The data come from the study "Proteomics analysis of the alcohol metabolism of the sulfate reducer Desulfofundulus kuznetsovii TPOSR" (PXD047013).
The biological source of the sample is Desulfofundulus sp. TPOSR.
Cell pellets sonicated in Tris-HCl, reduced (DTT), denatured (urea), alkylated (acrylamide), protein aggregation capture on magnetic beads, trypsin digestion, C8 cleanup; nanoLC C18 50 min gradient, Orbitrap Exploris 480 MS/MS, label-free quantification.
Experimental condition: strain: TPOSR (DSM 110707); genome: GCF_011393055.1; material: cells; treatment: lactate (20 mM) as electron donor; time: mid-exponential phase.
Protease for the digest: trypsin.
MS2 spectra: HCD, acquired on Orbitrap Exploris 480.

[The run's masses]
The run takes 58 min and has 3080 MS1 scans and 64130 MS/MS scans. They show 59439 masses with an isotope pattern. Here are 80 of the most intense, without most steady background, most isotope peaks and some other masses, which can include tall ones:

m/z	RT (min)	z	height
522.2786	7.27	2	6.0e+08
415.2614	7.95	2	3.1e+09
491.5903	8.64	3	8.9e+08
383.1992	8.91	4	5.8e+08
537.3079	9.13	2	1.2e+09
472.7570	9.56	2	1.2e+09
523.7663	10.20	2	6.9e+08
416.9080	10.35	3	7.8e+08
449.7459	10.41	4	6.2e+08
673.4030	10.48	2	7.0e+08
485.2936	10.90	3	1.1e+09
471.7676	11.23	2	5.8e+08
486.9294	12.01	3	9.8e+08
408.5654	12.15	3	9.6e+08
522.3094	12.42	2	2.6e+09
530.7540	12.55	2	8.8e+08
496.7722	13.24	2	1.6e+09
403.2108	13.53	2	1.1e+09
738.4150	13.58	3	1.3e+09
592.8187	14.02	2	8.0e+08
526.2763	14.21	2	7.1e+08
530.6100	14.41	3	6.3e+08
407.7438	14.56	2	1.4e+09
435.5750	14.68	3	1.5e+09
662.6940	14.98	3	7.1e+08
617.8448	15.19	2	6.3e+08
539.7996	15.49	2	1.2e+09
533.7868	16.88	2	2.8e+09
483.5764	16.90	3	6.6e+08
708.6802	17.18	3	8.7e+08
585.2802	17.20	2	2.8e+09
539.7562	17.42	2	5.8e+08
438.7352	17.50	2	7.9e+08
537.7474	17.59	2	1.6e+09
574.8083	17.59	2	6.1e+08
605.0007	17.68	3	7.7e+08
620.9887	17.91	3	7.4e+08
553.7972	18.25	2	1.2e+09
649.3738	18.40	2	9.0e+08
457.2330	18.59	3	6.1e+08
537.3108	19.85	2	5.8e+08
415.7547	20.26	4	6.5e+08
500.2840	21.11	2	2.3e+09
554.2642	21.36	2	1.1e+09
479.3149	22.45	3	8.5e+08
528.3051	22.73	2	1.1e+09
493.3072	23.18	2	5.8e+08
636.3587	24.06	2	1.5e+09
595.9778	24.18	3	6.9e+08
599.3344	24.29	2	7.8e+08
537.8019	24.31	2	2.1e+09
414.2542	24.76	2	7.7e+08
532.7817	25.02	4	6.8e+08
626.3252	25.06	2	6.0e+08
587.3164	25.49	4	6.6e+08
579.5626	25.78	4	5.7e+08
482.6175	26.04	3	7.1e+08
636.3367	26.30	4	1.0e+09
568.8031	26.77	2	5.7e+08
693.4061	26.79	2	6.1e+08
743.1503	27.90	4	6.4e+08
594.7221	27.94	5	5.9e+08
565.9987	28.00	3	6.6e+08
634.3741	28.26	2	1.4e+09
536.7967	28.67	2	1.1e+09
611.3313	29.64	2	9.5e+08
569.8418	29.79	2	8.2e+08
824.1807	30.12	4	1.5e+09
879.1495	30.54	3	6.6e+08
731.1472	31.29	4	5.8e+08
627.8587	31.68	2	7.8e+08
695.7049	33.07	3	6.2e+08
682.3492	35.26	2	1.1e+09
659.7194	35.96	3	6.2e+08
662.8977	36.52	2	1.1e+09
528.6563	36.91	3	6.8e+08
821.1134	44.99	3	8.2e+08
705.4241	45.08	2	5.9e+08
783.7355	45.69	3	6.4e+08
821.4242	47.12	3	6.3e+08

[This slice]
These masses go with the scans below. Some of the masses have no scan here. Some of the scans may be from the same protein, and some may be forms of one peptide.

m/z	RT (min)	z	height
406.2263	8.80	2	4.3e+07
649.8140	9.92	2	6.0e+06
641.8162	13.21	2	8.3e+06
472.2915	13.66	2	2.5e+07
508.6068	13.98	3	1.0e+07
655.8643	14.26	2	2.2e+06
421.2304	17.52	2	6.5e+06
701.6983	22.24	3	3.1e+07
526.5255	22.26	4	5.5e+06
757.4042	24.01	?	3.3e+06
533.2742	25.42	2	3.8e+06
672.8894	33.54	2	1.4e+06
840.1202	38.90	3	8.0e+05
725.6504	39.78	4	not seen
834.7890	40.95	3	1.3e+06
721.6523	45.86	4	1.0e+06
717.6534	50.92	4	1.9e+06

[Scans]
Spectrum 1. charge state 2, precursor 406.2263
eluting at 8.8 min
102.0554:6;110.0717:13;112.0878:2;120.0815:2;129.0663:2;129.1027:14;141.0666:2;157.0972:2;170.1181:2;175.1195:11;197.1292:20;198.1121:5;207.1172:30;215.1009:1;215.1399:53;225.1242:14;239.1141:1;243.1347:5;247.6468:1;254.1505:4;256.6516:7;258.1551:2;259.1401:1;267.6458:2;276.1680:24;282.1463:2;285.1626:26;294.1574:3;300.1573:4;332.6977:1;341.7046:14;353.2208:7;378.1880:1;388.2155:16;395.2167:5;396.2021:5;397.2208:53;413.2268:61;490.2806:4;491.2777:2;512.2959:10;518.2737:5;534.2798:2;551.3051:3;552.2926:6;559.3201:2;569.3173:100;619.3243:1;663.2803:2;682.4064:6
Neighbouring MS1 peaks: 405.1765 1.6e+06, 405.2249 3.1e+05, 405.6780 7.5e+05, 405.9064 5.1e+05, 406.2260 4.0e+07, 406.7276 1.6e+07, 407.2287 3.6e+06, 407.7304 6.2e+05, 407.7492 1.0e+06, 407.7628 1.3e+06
Proposed peptides:
1) ELGVHTR - 99%
Source protein: Pyrroline-5-carboxylate reductase (proC, A0A1M6CFV4, Desulfofundulus thermosubterraneus)
Assigned peaks: 102.0554 is a1, 110.0717 is H immonium, 112.0878 is R-NH3 immonium, 129.1027 is GV-CO internal, 157.0972 is GV internal, 175.1195 is y1, 215.1399 is a2, 225.1242 is b2-H2O, 239.1141 is HT internal, 243.1347 is b2, 247.6468 is y4-H2O^2, 256.6516 is y4^2, 258.1551 is y2-H2O, 259.1401 is y2-NH3, 276.1680 is y2, 282.1463 is b3-H2O, 285.1626 is y5^2, 294.1574 is GVH internal, 300.1573 is b3, 332.6977 is y6-H2O^2, 341.7046 is y6^2, 395.2167 is y3-H2O, 396.2021 is y3-NH3, 397.2208 is precursor-H2O^2, 413.2268 is y3, 512.2959 is y4, 518.2737 is b5-H2O, 551.3051 is y5-H2O, 552.2926 is y5-NH3, 569.3173 is y5, 619.3243 is b6-H2O, 682.4064 is y6

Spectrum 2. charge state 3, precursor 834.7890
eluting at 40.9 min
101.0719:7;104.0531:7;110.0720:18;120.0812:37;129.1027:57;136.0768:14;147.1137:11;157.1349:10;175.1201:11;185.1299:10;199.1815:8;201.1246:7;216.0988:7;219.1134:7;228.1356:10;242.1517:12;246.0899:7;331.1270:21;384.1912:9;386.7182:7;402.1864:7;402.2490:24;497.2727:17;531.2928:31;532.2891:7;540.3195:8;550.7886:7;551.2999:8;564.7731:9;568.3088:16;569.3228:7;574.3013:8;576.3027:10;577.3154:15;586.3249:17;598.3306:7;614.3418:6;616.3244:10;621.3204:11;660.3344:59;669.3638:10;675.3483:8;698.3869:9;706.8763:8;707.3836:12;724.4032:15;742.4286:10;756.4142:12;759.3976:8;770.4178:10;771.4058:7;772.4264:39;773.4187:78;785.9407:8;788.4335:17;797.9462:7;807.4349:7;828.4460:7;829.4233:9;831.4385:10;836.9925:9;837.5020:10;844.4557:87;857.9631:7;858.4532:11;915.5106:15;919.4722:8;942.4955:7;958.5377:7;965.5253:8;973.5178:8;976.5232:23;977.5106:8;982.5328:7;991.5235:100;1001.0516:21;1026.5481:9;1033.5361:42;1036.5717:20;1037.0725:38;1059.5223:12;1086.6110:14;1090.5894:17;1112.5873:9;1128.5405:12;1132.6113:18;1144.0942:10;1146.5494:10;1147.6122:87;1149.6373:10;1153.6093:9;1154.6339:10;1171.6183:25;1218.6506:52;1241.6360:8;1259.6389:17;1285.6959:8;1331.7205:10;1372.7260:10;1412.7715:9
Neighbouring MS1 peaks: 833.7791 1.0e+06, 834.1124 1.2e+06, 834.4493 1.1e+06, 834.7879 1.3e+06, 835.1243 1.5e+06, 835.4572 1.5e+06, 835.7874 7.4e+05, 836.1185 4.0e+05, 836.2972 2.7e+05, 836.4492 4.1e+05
Proposed peptides:
1) LKNMVTTPGGTAIAGVFALEEGGLR - 98%
Source protein: Pyrroline-5-carboxylate reductase (proC, A0A1M6CFV4, Desulfofundulus thermosubterraneus)
Assigned peaks: 104.0531 is M immonium, 120.0812 is F immonium, 157.1349 is AI-CO internal, 175.1201 is y1, 185.1299 is AI internal, 201.1246 is VT internal, 216.0988 is GGT internal, 219.1134 is FA internal, 228.1356 is AGV internal, 242.1517 is IAG internal, 246.0899 is NM internal, 384.1912 is PGGTA internal, 402.2490 is y4, 497.2727 is PGGTAI internal, 531.2928 is y5, 550.7886 is b11^2, 569.3228 is b5-NH3, 574.3013 is y11^2, 577.3154 is b12-H2O^2, 660.3344 is y6, 669.3638 is b6-H2O, 706.8763 is b15^2, 707.3836 is b15^2 M+1, 756.4142 is b16^2, 770.4178 is b7-H2O, 771.4058 is b7-NH3, 773.4187 is y7, 788.4335 is b7, 844.4557 is y8, 857.9631 is y18^2, 942.4955 is b9, 973.5178 is y9-H2O, 977.5106 is b20-H2O^2, 991.5235 is y9, 1090.5894 is y10, 1147.6122 is y11, 1153.6093 is b12-H2O, 1171.6183 is b12, 1218.6506 is y12, 1331.7205 is y13, 1412.7715 is b15

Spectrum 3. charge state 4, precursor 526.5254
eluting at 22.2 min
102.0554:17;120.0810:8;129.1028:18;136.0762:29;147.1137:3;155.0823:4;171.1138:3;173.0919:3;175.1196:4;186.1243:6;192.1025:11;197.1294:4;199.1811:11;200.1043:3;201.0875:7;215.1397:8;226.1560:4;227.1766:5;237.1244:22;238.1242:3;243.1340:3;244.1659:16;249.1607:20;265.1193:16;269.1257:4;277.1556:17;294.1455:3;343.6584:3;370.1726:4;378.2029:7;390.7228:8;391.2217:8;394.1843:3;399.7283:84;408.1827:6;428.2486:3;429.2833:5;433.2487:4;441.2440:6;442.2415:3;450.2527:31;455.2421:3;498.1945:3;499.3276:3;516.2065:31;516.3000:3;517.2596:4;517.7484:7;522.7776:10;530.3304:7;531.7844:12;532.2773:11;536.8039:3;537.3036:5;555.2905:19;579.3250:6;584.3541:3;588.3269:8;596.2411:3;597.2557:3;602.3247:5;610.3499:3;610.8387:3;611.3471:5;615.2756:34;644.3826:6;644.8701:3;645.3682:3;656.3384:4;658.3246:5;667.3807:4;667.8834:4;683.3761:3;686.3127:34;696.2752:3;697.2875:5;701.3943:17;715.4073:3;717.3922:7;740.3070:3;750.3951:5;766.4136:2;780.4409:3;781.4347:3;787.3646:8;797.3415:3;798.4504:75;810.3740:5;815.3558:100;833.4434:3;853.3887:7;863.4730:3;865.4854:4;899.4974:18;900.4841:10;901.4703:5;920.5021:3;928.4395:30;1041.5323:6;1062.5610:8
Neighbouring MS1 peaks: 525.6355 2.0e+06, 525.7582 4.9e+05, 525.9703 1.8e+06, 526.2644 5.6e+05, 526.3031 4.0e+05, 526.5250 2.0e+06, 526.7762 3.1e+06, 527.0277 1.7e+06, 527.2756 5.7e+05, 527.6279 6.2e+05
Proposed peptides:
1) ERDDVAEILYTPGNTGKPK - 99%
Source protein: Long-chain acyl-CoA synthetase (SAMN02745219_00613, A0A1M6CA25, Desulfofundulus thermosubterraneus)
Assigned peaks: 102.0554 is a1, 129.1028 is y1-H2O, 136.0762 is Y immonium, 147.1137 is y1, 155.0823 is PG internal, 171.1138 is VA internal, 173.0919 is AE-CO internal, 186.1243 is GK internal, 199.1811 is IL-CO internal, 201.0875 is AE internal, 215.1397 is EI-CO internal, 226.1560 is y2-H2O, 227.1766 is IL internal, 237.1244 is YT-CO internal, 243.1340 is EI internal, 244.1659 is y2, 249.1607 is LY-CO internal, 265.1193 is YT internal, 269.1257 is b2-NH3, 277.1556 is LY internal, 343.6584 is b6^2, 370.1726 is TPGN internal, 378.2029 is LYT internal, 390.7228 is y8-H2O^2, 391.2217 is y8-H2O^2 M+1, 399.7283 is y8^2, 408.1827 is b7^2, 429.2833 is y4, 441.2440 is y9-H2O^2, 450.2527 is y9^2, 455.2421 is y17^4, 498.1945 is b4-H2O, 516.2065 is b4, 522.7776 is y10-H2O^2, 530.3304 is y5, 531.7844 is y10^2, 555.2905 is PGNTGK internal, 579.3250 is y11-H2O^2, 588.3269 is y11^2, 615.2756 is b5, 644.8701 is y12^2, 645.3682 is y12^2 M+1, 686.3127 is b6, 701.3943 is y7, 780.4409 is y8-H2O, 787.3646 is a7, 797.3415 is b7-H2O, 798.4504 is y8, 815.3558 is b7, 899.4974 is y9, 928.4395 is b8, 1041.5323 is b9, 1062.5610 is y10

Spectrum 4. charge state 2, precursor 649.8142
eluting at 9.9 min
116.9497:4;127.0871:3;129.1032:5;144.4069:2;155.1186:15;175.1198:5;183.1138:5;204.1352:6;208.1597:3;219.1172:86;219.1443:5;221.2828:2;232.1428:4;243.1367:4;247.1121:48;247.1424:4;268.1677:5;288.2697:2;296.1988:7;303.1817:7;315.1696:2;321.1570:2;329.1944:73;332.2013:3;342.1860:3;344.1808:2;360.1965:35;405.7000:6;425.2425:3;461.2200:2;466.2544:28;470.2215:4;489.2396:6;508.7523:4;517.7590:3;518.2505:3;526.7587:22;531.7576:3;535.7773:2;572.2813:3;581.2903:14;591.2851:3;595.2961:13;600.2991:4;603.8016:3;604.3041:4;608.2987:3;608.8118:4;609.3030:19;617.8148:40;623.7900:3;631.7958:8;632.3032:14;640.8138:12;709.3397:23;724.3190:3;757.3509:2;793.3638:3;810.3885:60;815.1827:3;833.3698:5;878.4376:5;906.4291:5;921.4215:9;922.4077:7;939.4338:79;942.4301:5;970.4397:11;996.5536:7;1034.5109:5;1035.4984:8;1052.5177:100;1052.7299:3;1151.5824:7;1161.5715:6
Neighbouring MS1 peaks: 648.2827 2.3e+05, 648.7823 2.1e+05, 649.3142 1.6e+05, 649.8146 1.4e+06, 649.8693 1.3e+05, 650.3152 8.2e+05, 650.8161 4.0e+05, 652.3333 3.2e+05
Proposed peptides:
1) M(ox)VLETNEHPGR - 99%
Source protein: Pyrroline-5-carboxylate reductase (proC, A0A1M6CFV4, Desulfofundulus thermosubterraneus)
Assigned peaks: 175.1198 is y1, 183.1138 is b2-CH4SO, 219.1172 is a2, 232.1428 is y2, 243.1367 is LE internal, 247.1121 is b2, 296.1988 is b3-CH4SO, 329.1944 is y3, 332.2013 is a3, 342.1860 is b3-H2O, 344.1808 is LET internal, 360.1965 is b3, 405.7000 is y7^2, 425.2425 is b4-CH4SO, 466.2544 is y4, 470.2215 is y8^2, 489.2396 is b4, 517.7590 is y9-H2O^2, 518.2505 is y9-NH3^2, 526.7587 is y9^2, 572.2813 is b5-H2O, 595.2961 is y5, 617.8148 is precursor-CH4SO^2, 640.8138 is precursor-H2O^2, 709.3397 is y6, 793.3638 is y7-NH3, 810.3885 is y7, 833.3698 is b7, 906.4291 is b8-CH4SO, 921.4215 is y8-H2O, 922.4077 is y8-NH3, 939.4338 is y8, 970.4397 is b8, 1034.5109 is y9-H2O, 1035.4984 is y9-NH3, 1052.5177 is y9, 1151.5824 is y10

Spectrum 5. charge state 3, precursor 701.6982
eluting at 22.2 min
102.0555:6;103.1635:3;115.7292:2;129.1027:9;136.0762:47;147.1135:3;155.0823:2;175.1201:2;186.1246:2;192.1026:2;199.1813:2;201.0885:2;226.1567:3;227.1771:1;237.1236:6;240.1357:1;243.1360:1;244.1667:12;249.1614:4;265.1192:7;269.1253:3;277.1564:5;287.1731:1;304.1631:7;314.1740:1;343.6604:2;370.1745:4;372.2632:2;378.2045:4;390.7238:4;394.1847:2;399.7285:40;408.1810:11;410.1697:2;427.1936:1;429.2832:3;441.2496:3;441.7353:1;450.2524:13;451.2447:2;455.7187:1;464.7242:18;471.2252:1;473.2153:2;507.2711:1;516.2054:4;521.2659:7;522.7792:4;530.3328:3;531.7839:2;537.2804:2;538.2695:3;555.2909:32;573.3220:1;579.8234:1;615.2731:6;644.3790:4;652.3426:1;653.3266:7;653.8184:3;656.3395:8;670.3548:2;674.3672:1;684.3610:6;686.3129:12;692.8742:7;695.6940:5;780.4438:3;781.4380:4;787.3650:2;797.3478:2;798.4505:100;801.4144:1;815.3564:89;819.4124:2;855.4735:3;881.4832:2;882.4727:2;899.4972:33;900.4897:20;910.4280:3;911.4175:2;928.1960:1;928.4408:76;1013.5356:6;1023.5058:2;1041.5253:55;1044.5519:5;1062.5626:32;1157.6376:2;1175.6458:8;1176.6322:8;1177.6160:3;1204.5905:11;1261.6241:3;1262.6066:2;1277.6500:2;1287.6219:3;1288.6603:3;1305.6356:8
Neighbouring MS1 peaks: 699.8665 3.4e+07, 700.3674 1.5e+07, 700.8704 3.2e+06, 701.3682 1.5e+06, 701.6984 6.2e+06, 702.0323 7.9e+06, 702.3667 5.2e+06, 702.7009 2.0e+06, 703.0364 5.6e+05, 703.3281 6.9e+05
The same neutral mass as scan 3, at another charge and at about the same time. The peaks in common include that scan's y4, y5, y8, y8^2, y9, y9^2, y10 and y10^2.
Proposed peptides:
1) ERDDVAEILYTPGNTGKPK - 99%
Source protein: Long-chain acyl-CoA synthetase (SAMN02745219_00613, A0A1M6CA25, Desulfofundulus thermosubterraneus)
Assigned peaks: 102.0555 is a1, 129.1027 is y1-H2O, 136.0762 is Y immonium, 147.1135 is y1, 155.0823 is PG internal, 186.1246 is GK internal, 199.1813 is IL-CO internal, 201.0885 is AE internal, 226.1567 is y2-H2O, 227.1771 is IL internal, 237.1236 is YT-CO internal, 243.1360 is EI internal, 244.1667 is y2, 249.1614 is LY-CO internal, 265.1192 is YT internal, 269.1253 is b2-NH3, 277.1564 is LY internal, 287.1731 is TGK internal, 314.1740 is y6-NH3^2, 343.6604 is b6^2, 370.1745 is TPGN internal, 372.2632 is y3, 378.2045 is LYT internal, 390.7238 is y8-H2O^2, 399.7285 is y8^2, 408.1810 is b7^2, 427.1936 is PGNTG internal, 429.2832 is y4, 441.2496 is y9-H2O^2, 441.7353 is y9-NH3^2, 450.2524 is y9^2, 455.7187 is b8-H2O^2, 464.7242 is b8^2, 516.2054 is b4, 521.2659 is b9^2, 522.7792 is y10-H2O^2, 530.3328 is y5, 531.7839 is y10^2, 555.2909 is PGNTGK internal, 615.2731 is b5, 644.3790 is y6, 653.3266 is b11^2, 686.3129 is b6, 695.6940 is precursor-H2O^3, 780.4438 is y8-H2O, 787.3650 is a7, 797.3478 is b7-H2O, 798.4505 is y8, 815.3564 is b7, 881.4832 is y9-H2O, 882.4727 is y9-NH3, 899.4972 is y9, 910.4280 is b8-H2O, 911.4175 is b8-NH3, 928.4408 is b8, 1013.5356 is a9, 1023.5058 is b9-H2O, 1041.5253 is b9, 1044.5519 is y10-H2O, 1062.5626 is y10, 1157.6376 is y11-H2O, 1175.6458 is y11, 1204.5905 is b10, 1277.6500 is a11, 1287.6219 is b11-H2O, 1305.6356 is b11

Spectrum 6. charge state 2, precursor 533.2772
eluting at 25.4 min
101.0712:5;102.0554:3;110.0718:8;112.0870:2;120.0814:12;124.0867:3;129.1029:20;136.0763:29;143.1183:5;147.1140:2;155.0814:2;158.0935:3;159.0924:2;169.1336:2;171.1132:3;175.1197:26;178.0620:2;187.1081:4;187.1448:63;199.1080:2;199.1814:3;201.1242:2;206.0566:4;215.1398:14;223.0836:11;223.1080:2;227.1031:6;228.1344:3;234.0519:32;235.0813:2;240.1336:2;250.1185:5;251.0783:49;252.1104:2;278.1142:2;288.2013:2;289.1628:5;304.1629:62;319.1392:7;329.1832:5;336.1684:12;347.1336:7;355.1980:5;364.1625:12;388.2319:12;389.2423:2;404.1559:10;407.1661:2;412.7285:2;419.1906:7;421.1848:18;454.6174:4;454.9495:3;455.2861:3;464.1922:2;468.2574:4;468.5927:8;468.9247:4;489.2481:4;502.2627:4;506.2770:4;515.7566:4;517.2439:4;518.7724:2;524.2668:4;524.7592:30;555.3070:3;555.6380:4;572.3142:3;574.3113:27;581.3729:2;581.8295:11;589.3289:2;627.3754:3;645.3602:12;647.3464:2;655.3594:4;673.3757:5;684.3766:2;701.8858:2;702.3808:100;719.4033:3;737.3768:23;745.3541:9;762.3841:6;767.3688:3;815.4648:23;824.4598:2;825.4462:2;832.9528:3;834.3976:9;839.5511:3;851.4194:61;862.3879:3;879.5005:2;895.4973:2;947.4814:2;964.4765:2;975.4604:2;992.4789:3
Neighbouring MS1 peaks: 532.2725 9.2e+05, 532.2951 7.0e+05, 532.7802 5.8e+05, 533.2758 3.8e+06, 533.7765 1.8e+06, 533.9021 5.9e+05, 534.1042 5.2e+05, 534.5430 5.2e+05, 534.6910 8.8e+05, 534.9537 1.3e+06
Proposed peptides:
1) TLNYWVNR - 99%
Source protein: Long-chain acyl-CoA synthetase (SAMN02745219_00613, A0A1M6CA25, Desulfofundulus thermosubterraneus)
Assigned peaks: 112.0870 is R-NH3 immonium, 136.0763 is Y immonium, 158.0935 is y1-NH3, 159.0924 is W immonium, 175.1197 is y1, 187.1448 is a2, 215.1398 is b2, 289.1628 is y2, 329.1832 is b3, 388.2319 is y3, 464.1922 is NYW internal, 574.3113 is y4, 737.3768 is y5, 834.3976 is y6-NH3, 851.4194 is y6, 947.4814 is y7-NH3

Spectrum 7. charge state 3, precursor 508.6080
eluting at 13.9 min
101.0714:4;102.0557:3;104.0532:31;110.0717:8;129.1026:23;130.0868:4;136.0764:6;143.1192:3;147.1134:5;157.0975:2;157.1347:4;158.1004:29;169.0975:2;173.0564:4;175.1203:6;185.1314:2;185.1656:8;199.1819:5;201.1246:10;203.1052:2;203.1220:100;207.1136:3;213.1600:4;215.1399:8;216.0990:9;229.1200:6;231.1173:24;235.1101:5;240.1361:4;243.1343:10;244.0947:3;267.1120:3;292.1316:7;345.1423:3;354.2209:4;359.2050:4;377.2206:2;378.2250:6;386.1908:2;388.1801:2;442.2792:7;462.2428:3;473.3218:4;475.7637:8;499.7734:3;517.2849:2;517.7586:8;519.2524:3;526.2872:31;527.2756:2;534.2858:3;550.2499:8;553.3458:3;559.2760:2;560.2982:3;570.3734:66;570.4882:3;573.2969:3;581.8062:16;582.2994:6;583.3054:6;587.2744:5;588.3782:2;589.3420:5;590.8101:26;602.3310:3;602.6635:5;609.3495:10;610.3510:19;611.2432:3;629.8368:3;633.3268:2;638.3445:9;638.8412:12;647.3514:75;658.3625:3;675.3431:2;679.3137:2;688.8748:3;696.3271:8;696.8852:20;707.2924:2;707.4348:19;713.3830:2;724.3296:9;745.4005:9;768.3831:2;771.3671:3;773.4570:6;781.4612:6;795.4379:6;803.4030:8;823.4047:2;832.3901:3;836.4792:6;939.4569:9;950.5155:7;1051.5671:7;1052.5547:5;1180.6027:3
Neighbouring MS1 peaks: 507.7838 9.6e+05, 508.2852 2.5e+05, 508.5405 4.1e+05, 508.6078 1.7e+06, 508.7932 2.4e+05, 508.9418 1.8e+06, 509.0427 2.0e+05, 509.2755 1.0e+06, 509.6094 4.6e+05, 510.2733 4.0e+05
Proposed peptides:
1) MVLETNEHPGRLK - 99%
Source protein: Pyrroline-5-carboxylate reductase (proC, A0A1M6CFV4, Desulfofundulus thermosubterraneus)
Assigned peaks: 102.0557 is E immonium, 104.0532 is M immonium, 110.0717 is H immonium, 129.1026 is y1-H2O, 130.0868 is y1-NH3, 147.1134 is y1, 185.1656 is VL-CO internal, 203.1220 is a2, 213.1600 is VL internal, 215.1399 is LE-CO internal, 216.0990 is TN internal, 231.1173 is b2, 243.1343 is LE internal, 244.0947 is NE internal, 267.1120 is EH internal, 345.1423 is ETN internal, 354.2209 is y6^2, 473.3218 is y4, 475.7637 is y8^2, 517.2849 is y9-H2O^2, 526.2872 is y9^2, 553.3458 is y5-NH3, 570.3734 is y5, 581.8062 is y10-H2O^2, 582.2994 is y10-NH3^2, 590.8101 is y10^2, 638.3445 is y11-H2O^2, 638.8412 is y11-NH3^2, 647.3514 is y11^2, 696.8852 is y12^2, 707.4348 is y6, 836.4792 is y7, 950.5155 is y8, 1051.5671 is y9, 1180.6027 is y10

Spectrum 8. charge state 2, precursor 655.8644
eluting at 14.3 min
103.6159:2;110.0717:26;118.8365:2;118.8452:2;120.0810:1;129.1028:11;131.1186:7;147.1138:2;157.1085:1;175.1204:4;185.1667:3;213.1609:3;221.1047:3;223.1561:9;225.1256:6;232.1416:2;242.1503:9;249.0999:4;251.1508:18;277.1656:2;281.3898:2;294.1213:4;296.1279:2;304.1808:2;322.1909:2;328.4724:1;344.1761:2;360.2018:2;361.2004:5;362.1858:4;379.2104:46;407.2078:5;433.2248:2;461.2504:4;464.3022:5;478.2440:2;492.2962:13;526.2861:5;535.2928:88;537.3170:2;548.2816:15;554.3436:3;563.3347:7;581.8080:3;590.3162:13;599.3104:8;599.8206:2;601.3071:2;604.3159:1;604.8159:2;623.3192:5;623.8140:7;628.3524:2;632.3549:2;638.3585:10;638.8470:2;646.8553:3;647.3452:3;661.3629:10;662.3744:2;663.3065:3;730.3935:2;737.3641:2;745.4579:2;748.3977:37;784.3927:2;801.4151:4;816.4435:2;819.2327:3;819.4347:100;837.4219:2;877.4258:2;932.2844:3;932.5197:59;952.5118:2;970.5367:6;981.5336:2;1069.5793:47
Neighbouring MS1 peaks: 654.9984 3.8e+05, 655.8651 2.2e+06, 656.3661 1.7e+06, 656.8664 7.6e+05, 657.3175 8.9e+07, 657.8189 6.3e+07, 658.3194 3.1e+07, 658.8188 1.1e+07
Proposed peptides: no peptide assigned

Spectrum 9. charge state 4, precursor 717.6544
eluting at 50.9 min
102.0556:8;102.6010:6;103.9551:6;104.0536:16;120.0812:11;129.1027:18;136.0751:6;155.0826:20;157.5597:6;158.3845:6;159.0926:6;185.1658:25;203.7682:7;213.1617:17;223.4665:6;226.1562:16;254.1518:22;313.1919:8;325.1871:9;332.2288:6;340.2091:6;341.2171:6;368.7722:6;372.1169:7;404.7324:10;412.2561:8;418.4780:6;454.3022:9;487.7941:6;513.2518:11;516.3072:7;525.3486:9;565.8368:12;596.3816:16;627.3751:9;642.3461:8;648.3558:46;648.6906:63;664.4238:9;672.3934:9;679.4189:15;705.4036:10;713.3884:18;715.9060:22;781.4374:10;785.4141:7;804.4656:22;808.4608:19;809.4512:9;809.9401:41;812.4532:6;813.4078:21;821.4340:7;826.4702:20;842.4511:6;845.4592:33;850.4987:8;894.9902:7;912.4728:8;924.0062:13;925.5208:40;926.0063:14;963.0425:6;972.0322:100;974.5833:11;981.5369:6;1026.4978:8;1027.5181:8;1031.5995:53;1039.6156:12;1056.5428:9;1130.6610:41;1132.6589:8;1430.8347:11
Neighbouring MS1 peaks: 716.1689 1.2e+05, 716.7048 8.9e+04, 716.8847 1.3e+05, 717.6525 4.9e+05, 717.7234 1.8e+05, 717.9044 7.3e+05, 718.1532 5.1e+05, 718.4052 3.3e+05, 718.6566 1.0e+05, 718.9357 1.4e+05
Proposed peptides:
1) VIAGLAATEVPGVAGMSGGVVGGIVEMLGKK - 99%
Source protein: Uncharacterized conserved protein YloU, alkaline shock protein (Asp23) family (SAMN02745219_01777, A0A1M6GLP0, Desulfofundulus thermosubterraneus)
Assigned peaks: 102.0556 is E immonium, 104.0536 is M immonium, 129.1027 is y1-H2O, 155.0826 is PG internal, 185.1658 is a2, 213.1617 is b2, 254.1518 is VPG internal, 325.1871 is PGVA internal, 332.2288 is y3, 341.2171 is b4, 454.3022 is b5, 487.7941 is y9^2, 513.2518 is PGVAGM internal, 516.3072 is y10^2, 525.3486 is b6, 565.8368 is y11^2, 596.3816 is b7, 648.3558 is y21^3, 648.6906 is y21^3 M+1, 672.3934 is y14^2, 679.4189 is b8-H2O, 705.4036 is y6, 713.3884 is precursor-NH3^4, 715.9060 is y15^2, 781.4374 is y16^2, 804.4656 is y7, 808.4608 is b9-H2O, 809.9401 is y17^2, 826.4702 is b9, 845.4592 is y18^2, 894.9902 is y19^2, 925.5208 is b10, 963.0425 is y21-H2O^2, 972.0322 is y21^2, 974.5833 is y9, 1031.5995 is y10, 1130.6610 is y11, 1430.8347 is y15

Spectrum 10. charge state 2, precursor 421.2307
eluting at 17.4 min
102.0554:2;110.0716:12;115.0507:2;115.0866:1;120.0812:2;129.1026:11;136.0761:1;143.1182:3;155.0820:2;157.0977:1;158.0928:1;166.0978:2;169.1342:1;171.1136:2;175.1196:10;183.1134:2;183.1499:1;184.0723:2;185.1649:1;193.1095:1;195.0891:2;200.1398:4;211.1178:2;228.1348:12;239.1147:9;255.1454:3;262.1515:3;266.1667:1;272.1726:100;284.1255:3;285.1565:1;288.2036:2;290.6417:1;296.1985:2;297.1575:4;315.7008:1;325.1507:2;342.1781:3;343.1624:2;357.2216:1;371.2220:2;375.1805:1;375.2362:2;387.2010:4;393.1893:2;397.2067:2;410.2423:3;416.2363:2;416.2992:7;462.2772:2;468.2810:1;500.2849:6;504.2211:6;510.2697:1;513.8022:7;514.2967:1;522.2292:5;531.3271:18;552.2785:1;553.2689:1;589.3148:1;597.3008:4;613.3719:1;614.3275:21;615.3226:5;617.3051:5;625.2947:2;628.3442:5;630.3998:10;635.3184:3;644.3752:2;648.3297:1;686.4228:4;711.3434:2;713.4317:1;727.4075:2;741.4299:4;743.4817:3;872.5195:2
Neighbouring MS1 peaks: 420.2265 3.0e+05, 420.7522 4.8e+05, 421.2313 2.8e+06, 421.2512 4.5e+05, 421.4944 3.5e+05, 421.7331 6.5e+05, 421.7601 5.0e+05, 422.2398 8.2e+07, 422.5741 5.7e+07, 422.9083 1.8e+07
Proposed peptides:
1) GGLNIDPR - 99%
Source protein: Long-chain acyl-CoA synthetase (SAMN02745219_00613, A0A1M6CA25, Desulfofundulus thermosubterraneus)
Assigned peaks: 115.0507 is b2, 143.1182 is GL-CO internal, 158.0928 is y1-NH3, 171.1136 is GL internal, 175.1196 is y1, 200.1398 is a3, 228.1348 is b3, 255.1454 is y2-NH3, 272.1726 is y2, 285.1565 is GLN internal, 325.1507 is b4-NH3, 342.1781 is b4, 343.1624 is NID internal, 387.2010 is y3, 500.2849 is y4, 552.2785 is b6-H2O, 553.2689 is b6-NH3, 597.3008 is y5-NH3, 614.3275 is y5, 727.4075 is y6

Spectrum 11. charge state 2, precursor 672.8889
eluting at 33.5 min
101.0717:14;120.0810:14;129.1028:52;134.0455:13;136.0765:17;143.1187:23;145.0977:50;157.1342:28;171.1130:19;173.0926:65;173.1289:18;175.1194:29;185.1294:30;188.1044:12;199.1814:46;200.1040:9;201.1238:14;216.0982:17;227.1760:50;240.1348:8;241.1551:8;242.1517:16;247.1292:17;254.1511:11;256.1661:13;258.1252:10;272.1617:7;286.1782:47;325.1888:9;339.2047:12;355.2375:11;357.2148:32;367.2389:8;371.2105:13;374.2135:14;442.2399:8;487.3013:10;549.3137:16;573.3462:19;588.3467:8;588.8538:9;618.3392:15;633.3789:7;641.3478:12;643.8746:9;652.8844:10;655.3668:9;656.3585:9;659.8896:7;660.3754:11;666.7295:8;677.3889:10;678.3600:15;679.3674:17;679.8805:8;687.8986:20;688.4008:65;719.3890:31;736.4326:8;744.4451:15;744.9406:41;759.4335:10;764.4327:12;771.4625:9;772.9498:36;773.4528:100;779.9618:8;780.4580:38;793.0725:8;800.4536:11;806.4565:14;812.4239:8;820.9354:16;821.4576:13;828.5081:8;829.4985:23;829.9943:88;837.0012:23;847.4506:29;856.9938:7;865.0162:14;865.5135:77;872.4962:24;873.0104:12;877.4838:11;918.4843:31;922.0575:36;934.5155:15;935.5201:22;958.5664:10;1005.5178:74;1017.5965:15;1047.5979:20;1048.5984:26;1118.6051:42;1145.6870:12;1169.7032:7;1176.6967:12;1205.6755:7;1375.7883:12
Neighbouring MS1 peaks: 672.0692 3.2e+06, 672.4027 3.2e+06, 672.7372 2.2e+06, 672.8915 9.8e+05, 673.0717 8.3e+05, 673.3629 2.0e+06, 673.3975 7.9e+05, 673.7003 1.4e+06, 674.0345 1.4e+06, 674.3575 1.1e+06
Proposed peptides:
1) LLLSAQTMLGAAR - 99%
Source protein: Pyrroline-5-carboxylate reductase (proC, A0A1M6CFV4, Desulfofundulus thermosubterraneus)
Assigned peaks: 101.0717 is Q immonium, 175.1194 is y1, 199.1814 is a2, 227.1760 is b2, 374.2135 is y4, 487.3013 is y5, 618.3392 is y6, 719.3890 is y7, 847.4506 is y8, 918.4843 is y9, 1005.5178 is y10, 1118.6051 is y11

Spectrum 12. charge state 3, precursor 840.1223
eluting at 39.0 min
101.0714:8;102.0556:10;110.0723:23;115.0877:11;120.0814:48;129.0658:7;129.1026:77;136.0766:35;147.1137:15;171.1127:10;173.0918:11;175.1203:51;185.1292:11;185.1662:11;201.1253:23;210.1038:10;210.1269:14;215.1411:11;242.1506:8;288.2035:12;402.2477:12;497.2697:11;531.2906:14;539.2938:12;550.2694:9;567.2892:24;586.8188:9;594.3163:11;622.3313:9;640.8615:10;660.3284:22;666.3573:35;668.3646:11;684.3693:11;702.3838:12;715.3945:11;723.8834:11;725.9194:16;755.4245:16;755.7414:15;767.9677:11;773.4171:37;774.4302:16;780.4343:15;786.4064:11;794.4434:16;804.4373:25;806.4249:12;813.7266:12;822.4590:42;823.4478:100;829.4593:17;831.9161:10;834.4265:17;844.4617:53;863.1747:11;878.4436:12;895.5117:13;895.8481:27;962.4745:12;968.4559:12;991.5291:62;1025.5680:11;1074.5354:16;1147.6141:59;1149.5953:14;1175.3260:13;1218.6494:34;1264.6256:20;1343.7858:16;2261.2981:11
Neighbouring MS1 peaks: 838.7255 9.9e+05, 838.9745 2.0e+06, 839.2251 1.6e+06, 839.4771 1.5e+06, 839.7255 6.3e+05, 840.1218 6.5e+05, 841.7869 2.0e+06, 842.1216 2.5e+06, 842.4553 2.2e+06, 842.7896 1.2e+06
Against scan 2, this peptide measures about 16.00 Da heavier. The peaks in common include scan 2's y4, y5, y6, y7, y8, y9, y11 and y12. Moved by the same mass: that scan's b7 to 804.4373.
Proposed peptides:
1) LKNM(ox)VTTPGGTAIAGVFALEEGGLR - 98%
Source protein: Pyrroline-5-carboxylate reductase (proC, A0A1M6CFV4, Desulfofundulus thermosubterraneus)
Assigned peaks: 102.0556 is E immonium, 120.0814 is F immonium, 175.1203 is y1, 242.1506 is IAG internal, 288.2035 is y2, 402.2477 is y4, 531.2906 is y5, 550.2694 is b11-NH3^2, 594.3163 is b12^2, 660.3284 is y6, 666.3573 is y13^2, 773.4171 is y7, 786.4064 is b7-H2O, 804.4373 is b7, 834.4265 is precursor-NH3^3, 844.4617 is y8, 991.5291 is y9, 1147.6141 is y11, 1218.6494 is y12

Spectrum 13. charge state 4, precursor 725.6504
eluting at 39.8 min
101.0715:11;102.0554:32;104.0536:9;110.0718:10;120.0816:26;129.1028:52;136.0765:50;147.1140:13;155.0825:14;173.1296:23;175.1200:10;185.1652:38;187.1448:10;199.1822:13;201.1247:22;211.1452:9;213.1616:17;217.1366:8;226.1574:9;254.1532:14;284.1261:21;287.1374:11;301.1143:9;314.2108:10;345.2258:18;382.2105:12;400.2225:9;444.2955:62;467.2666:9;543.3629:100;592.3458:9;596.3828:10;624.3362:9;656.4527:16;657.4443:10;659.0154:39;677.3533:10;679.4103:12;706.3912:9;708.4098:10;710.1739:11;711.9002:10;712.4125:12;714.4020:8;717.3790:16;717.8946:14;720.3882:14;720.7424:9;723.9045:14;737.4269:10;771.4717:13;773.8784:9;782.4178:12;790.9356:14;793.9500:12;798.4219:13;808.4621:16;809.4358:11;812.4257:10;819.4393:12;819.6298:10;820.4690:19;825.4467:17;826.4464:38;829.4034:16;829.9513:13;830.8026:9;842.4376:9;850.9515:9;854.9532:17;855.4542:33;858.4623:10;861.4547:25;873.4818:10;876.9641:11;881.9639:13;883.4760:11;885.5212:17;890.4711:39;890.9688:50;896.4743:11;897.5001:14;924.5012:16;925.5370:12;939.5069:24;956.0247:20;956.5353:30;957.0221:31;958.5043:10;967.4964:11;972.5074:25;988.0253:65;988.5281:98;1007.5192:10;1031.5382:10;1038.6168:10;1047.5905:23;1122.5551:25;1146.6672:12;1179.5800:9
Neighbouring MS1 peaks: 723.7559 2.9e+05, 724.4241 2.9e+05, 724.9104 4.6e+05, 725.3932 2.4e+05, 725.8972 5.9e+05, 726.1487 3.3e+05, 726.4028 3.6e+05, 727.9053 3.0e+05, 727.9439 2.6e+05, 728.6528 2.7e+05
Compared with scan 9, this peptide measures about 31.98 Da heavier. The peaks in common include that scan's b2, b7 and b10. Moved by the same mass, divided by the ion's charge: that scan's y18^2 to 861.4547, y21^2 to 988.0253, y21^3 to 659.0154.
Proposed peptides:
1) VIAGLAATEVPGVAGM(ox)SGGVVGGIVEM(ox)LGKK - 90%
Source protein: Uncharacterized conserved protein YloU, alkaline shock protein (Asp23) family (SAMN02745219_01777, A0A1M6GLP0, Desulfofundulus thermosubterraneus)
Assigned peaks: 102.0554 is E immonium, 104.0536 is M immonium, 129.1028 is y1-H2O, 147.1140 is y1, 185.1652 is a2, 213.1616 is b2, 254.1532 is VPG internal, 382.2105 is PGVAG internal, 467.2666 is y8^2, 592.3458 is y5, 596.3828 is b7, 659.0154 is y21^3, 679.4103 is b8-H2O, 723.9045 is y15^2, 808.4621 is b9-H2O, 820.4690 is y7, 861.4547 is y18^2, 896.4743 is y29^3, 925.5370 is b10, 939.5069 is y20^2, 956.0247 is y21-CH4SO^2, 988.0253 is y21^2, 988.5281 is y21^2 M+1, 1047.5905 is y10, 1146.6672 is y11

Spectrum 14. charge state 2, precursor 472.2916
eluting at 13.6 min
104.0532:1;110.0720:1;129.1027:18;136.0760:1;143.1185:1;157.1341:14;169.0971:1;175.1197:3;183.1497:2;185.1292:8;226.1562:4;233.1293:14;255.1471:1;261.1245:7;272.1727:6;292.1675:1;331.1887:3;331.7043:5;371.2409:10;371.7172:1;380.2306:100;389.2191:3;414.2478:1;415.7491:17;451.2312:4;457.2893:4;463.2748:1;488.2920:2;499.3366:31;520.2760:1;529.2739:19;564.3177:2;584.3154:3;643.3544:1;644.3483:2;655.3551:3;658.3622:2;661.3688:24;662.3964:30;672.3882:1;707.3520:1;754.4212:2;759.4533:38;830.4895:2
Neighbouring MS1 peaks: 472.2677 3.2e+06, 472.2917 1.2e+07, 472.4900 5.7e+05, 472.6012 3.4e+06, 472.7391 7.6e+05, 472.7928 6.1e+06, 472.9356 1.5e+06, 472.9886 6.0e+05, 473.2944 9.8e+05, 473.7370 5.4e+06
Proposed peptides:
1) LAPYKVPR - 99%
Source protein: Long-chain acyl-CoA synthetase (SAMN02745219_00613, A0A1M6CA25, Desulfofundulus thermosubterraneus)
Assigned peaks: 136.0760 is Y immonium, 157.1341 is a2, 169.0971 is AP internal, 175.1197 is y1, 185.1292 is b2, 233.1293 is PY-CO internal, 255.1471 is y2-NH3, 261.1245 is PY internal, 272.1727 is y2, 292.1675 is YK internal, 331.7043 is y5^2, 371.2409 is y3, 371.7172 is y6-NH3^2, 380.2306 is y6^2, 389.2191 is PYK internal, 415.7491 is y7^2, 488.2920 is PYKV internal, 499.3366 is y4, 662.3964 is y5, 759.4533 is y6, 830.4895 is y7
Probably co-isolated: VASRDPKPIFER (3+, m/z 472.27): 414.2478 is b4, 451.2312 is y3, 529.2739 is b5, 564.3177 is y4, 661.3688 is y5, 754.4212 is b7

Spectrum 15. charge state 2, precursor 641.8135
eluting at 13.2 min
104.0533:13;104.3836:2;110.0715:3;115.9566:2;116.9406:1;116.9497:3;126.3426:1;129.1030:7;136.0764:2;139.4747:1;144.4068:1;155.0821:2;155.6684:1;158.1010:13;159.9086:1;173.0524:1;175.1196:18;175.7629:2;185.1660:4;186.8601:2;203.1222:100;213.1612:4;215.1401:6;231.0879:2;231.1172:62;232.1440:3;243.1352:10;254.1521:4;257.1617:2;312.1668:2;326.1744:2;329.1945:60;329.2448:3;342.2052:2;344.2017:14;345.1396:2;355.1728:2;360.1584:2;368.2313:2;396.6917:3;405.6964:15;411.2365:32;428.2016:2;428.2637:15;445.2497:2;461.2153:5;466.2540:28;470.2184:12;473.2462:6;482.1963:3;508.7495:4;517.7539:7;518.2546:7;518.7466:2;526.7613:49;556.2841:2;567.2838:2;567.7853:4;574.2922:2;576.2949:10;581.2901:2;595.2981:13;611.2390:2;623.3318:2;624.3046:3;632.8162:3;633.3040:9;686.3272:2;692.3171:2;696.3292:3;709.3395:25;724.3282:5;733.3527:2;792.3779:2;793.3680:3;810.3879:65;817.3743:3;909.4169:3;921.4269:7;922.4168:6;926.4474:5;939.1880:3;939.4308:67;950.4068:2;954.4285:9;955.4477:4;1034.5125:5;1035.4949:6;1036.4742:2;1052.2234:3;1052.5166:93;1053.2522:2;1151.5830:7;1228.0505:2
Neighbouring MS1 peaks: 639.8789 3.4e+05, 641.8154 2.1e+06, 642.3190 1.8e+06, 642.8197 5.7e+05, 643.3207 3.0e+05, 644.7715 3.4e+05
Against scan 4, this peptide measures about 16.00 Da lighter. Recurring here: scan 4's y6, y7, y7^2, y8, y8^2, y9, y9^2 and y10. Shifted by that mass: scan 4's b2 to 231.1172, b3 to 344.2017, b4 to 473.2462, b7 to 817.3743.
Proposed peptides:
1) MVLETNEHPGR - 90%
Source protein: Pyrroline-5-carboxylate reductase (proC, A0A1M6CFV4, Desulfofundulus thermosubterraneus)
Assigned peaks: 104.0533 is M immonium, 110.0715 is H immonium, 155.0821 is PG internal, 175.1196 is y1, 185.1660 is VL-CO internal, 203.1222 is a2, 213.1612 is VL internal, 215.1401 is LE-CO internal, 231.1172 is b2, 232.1440 is y2, 243.1352 is LE internal, 312.1668 is y3-NH3, 329.1945 is y3, 342.2052 is VLE internal, 344.2017 is b3, 345.1396 is ETN internal, 355.1728 is y6^2, 396.6917 is y7-H2O^2, 405.6964 is y7^2, 445.2497 is a4, 461.2153 is y8-H2O^2, 466.2540 is y4, 470.2184 is y8^2, 473.2462 is b4, 517.7539 is y9-H2O^2, 518.2546 is y9-H2O^2 M+1, 526.7613 is y9^2, 556.2841 is b5-H2O, 567.7853 is y10-NH3^2, 574.2922 is b5, 576.2949 is y10^2, 595.2981 is y5, 632.8162 is precursor-H2O^2, 633.3040 is precursor-NH3^2, 692.3171 is y6-NH3, 709.3395 is y6, 792.3779 is y7-H2O, 793.3680 is y7-NH3, 810.3879 is y7, 817.3743 is b7, 921.4269 is y8-H2O, 939.4308 is y8, 1034.5125 is y9-H2O, 1035.4949 is y9-NH3, 1052.5166 is y9, 1151.5830 is y10

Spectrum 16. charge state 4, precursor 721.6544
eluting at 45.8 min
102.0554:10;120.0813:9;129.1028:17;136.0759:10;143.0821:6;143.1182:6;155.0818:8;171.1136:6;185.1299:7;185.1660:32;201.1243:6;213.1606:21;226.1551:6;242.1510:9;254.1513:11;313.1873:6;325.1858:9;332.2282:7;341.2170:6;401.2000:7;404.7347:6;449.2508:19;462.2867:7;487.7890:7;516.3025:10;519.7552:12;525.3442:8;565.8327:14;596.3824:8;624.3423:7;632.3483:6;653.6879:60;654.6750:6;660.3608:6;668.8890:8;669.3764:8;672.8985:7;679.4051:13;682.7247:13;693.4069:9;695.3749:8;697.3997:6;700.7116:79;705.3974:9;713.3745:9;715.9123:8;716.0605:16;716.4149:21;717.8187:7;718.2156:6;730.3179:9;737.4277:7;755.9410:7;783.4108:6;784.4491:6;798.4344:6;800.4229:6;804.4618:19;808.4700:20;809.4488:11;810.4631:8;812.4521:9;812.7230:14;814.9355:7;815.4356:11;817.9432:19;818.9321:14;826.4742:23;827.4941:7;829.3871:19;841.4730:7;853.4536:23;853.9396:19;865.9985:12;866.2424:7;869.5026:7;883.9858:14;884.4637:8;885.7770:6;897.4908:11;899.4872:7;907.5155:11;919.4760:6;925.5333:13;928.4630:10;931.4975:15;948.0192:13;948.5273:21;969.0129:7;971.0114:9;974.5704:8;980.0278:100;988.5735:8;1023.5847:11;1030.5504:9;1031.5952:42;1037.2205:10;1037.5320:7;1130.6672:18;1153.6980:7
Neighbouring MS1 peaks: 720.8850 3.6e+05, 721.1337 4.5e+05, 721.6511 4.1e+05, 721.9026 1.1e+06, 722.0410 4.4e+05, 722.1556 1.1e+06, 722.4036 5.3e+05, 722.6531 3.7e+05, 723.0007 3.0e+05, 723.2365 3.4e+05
Against scan 13, this peptide measures about 15.98 Da lighter. The peaks in common include that scan's b2, b7 and b10. Shifted by that mass, divided by the ion's charge: that scan's y10 to 1031.5952, y11 to 1130.6672, y15^2 to 715.9123, y18^2 to 853.4536, y20^2 to 931.4975.
Proposed peptides:
1) VIAGLAATEVPGVAGM(ox)SGGVVGGIVEMLGKK - 99%
Source protein: Uncharacterized conserved protein YloU, alkaline shock protein (Asp23) family (SAMN02745219_01777, A0A1M6GLP0, Desulfofundulus thermosubterraneus)
Assigned peaks: 102.0554 is E immonium, 129.1028 is y1-H2O, 143.0821 is AA internal, 143.1182 is GL-CO internal, 155.0818 is PG internal, 171.1136 is GL internal, 185.1299 is IA internal, 185.1660 is a2, 213.1606 is b2, 242.1510 is IAG internal, 254.1513 is VPG internal, 313.1873 is AGLA internal, 325.1858 is PGVA internal, 332.2282 is y3, 341.2170 is b4, 487.7890 is y9^2, 516.3025 is y10^2, 525.3442 is b6, 565.8327 is y11^2, 596.3824 is b7, 653.6879 is y21^3, 679.4051 is b8-H2O, 705.3974 is y6, 715.9123 is y15^2, 804.4618 is y7, 808.4700 is b9-H2O, 817.9432 is y17^2, 826.4742 is b9, 853.4536 is y18^2, 907.5155 is b10-H2O, 925.5333 is b10, 931.4975 is y20^2, 971.0114 is y21-H2O^2, 974.5704 is y9, 980.0278 is y21^2, 1031.5952 is y10, 1130.6672 is y11

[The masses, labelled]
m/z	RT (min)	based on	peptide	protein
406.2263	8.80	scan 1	ELGVHTR	proC
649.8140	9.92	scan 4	M(ox)VLETNEHPGR	proC
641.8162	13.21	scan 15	MVLETNEHPGR	proC
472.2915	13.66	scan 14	LAPYKVPR	Long-chain acyl-CoA synthetase (A0A1M6CA25)
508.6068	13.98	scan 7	MVLETNEHPGRLK	proC
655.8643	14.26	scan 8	unlabelled	-
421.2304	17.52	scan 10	GGLNIDPR	Long-chain acyl-CoA synthetase (A0A1M6CA25)
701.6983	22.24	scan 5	ERDDVAEILYTPGNTGKPK	Long-chain acyl-CoA synthetase (A0A1M6CA25)
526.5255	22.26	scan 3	ERDDVAEILYTPGNTGKPK	Long-chain acyl-CoA synthetase (A0A1M6CA25)
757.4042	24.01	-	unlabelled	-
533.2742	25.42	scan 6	TLNYWVNR	Long-chain acyl-CoA synthetase (A0A1M6CA25)
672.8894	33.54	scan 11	LLLSAQTMLGAAR	proC
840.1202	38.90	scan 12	LKNM(ox)VTTPGGTAIAGVFALEEGGLR	proC
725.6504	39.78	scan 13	VIAGLAATEVPGVAGM(ox)SGGVVGGIVEM(ox)LGKK	Uncharacterized conserved protein YloU, alkaline shock protein (Asp23) family (A0A1M6GLP0)
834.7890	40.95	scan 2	LKNMVTTPGGTAIAGVFALEEGGLR	proC
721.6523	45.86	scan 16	VIAGLAATEVPGVAGM(ox)SGGVVGGIVEMLGKK	Uncharacterized conserved protein YloU, alkaline shock protein (Asp23) family (A0A1M6GLP0)
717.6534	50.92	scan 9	VIAGLAATEVPGVAGMSGGVVGGIVEMLGKK	Uncharacterized conserved protein YloU, alkaline shock protein (Asp23) family (A0A1M6GLP0)

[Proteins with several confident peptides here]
- Scans 1, 2, 4, 7, 11, 12 and 15: 5 peptides of Pyrroline-5-carboxylate reductase (proC, A0A1M6CFV4, Desulfofundulus thermosubterraneus). These scans cover residues 50-56 and 203-251 of its 273 residues.
- Scans 3, 5, 6, 10 and 14: 4 peptides of Long-chain acyl-CoA synthetase (SAMN02745219_00613, A0A1M6CA25, Desulfofundulus thermosubterraneus). These scans cover residues 31-38, 157-175, 411-418 and 472-479 of its 514 residues.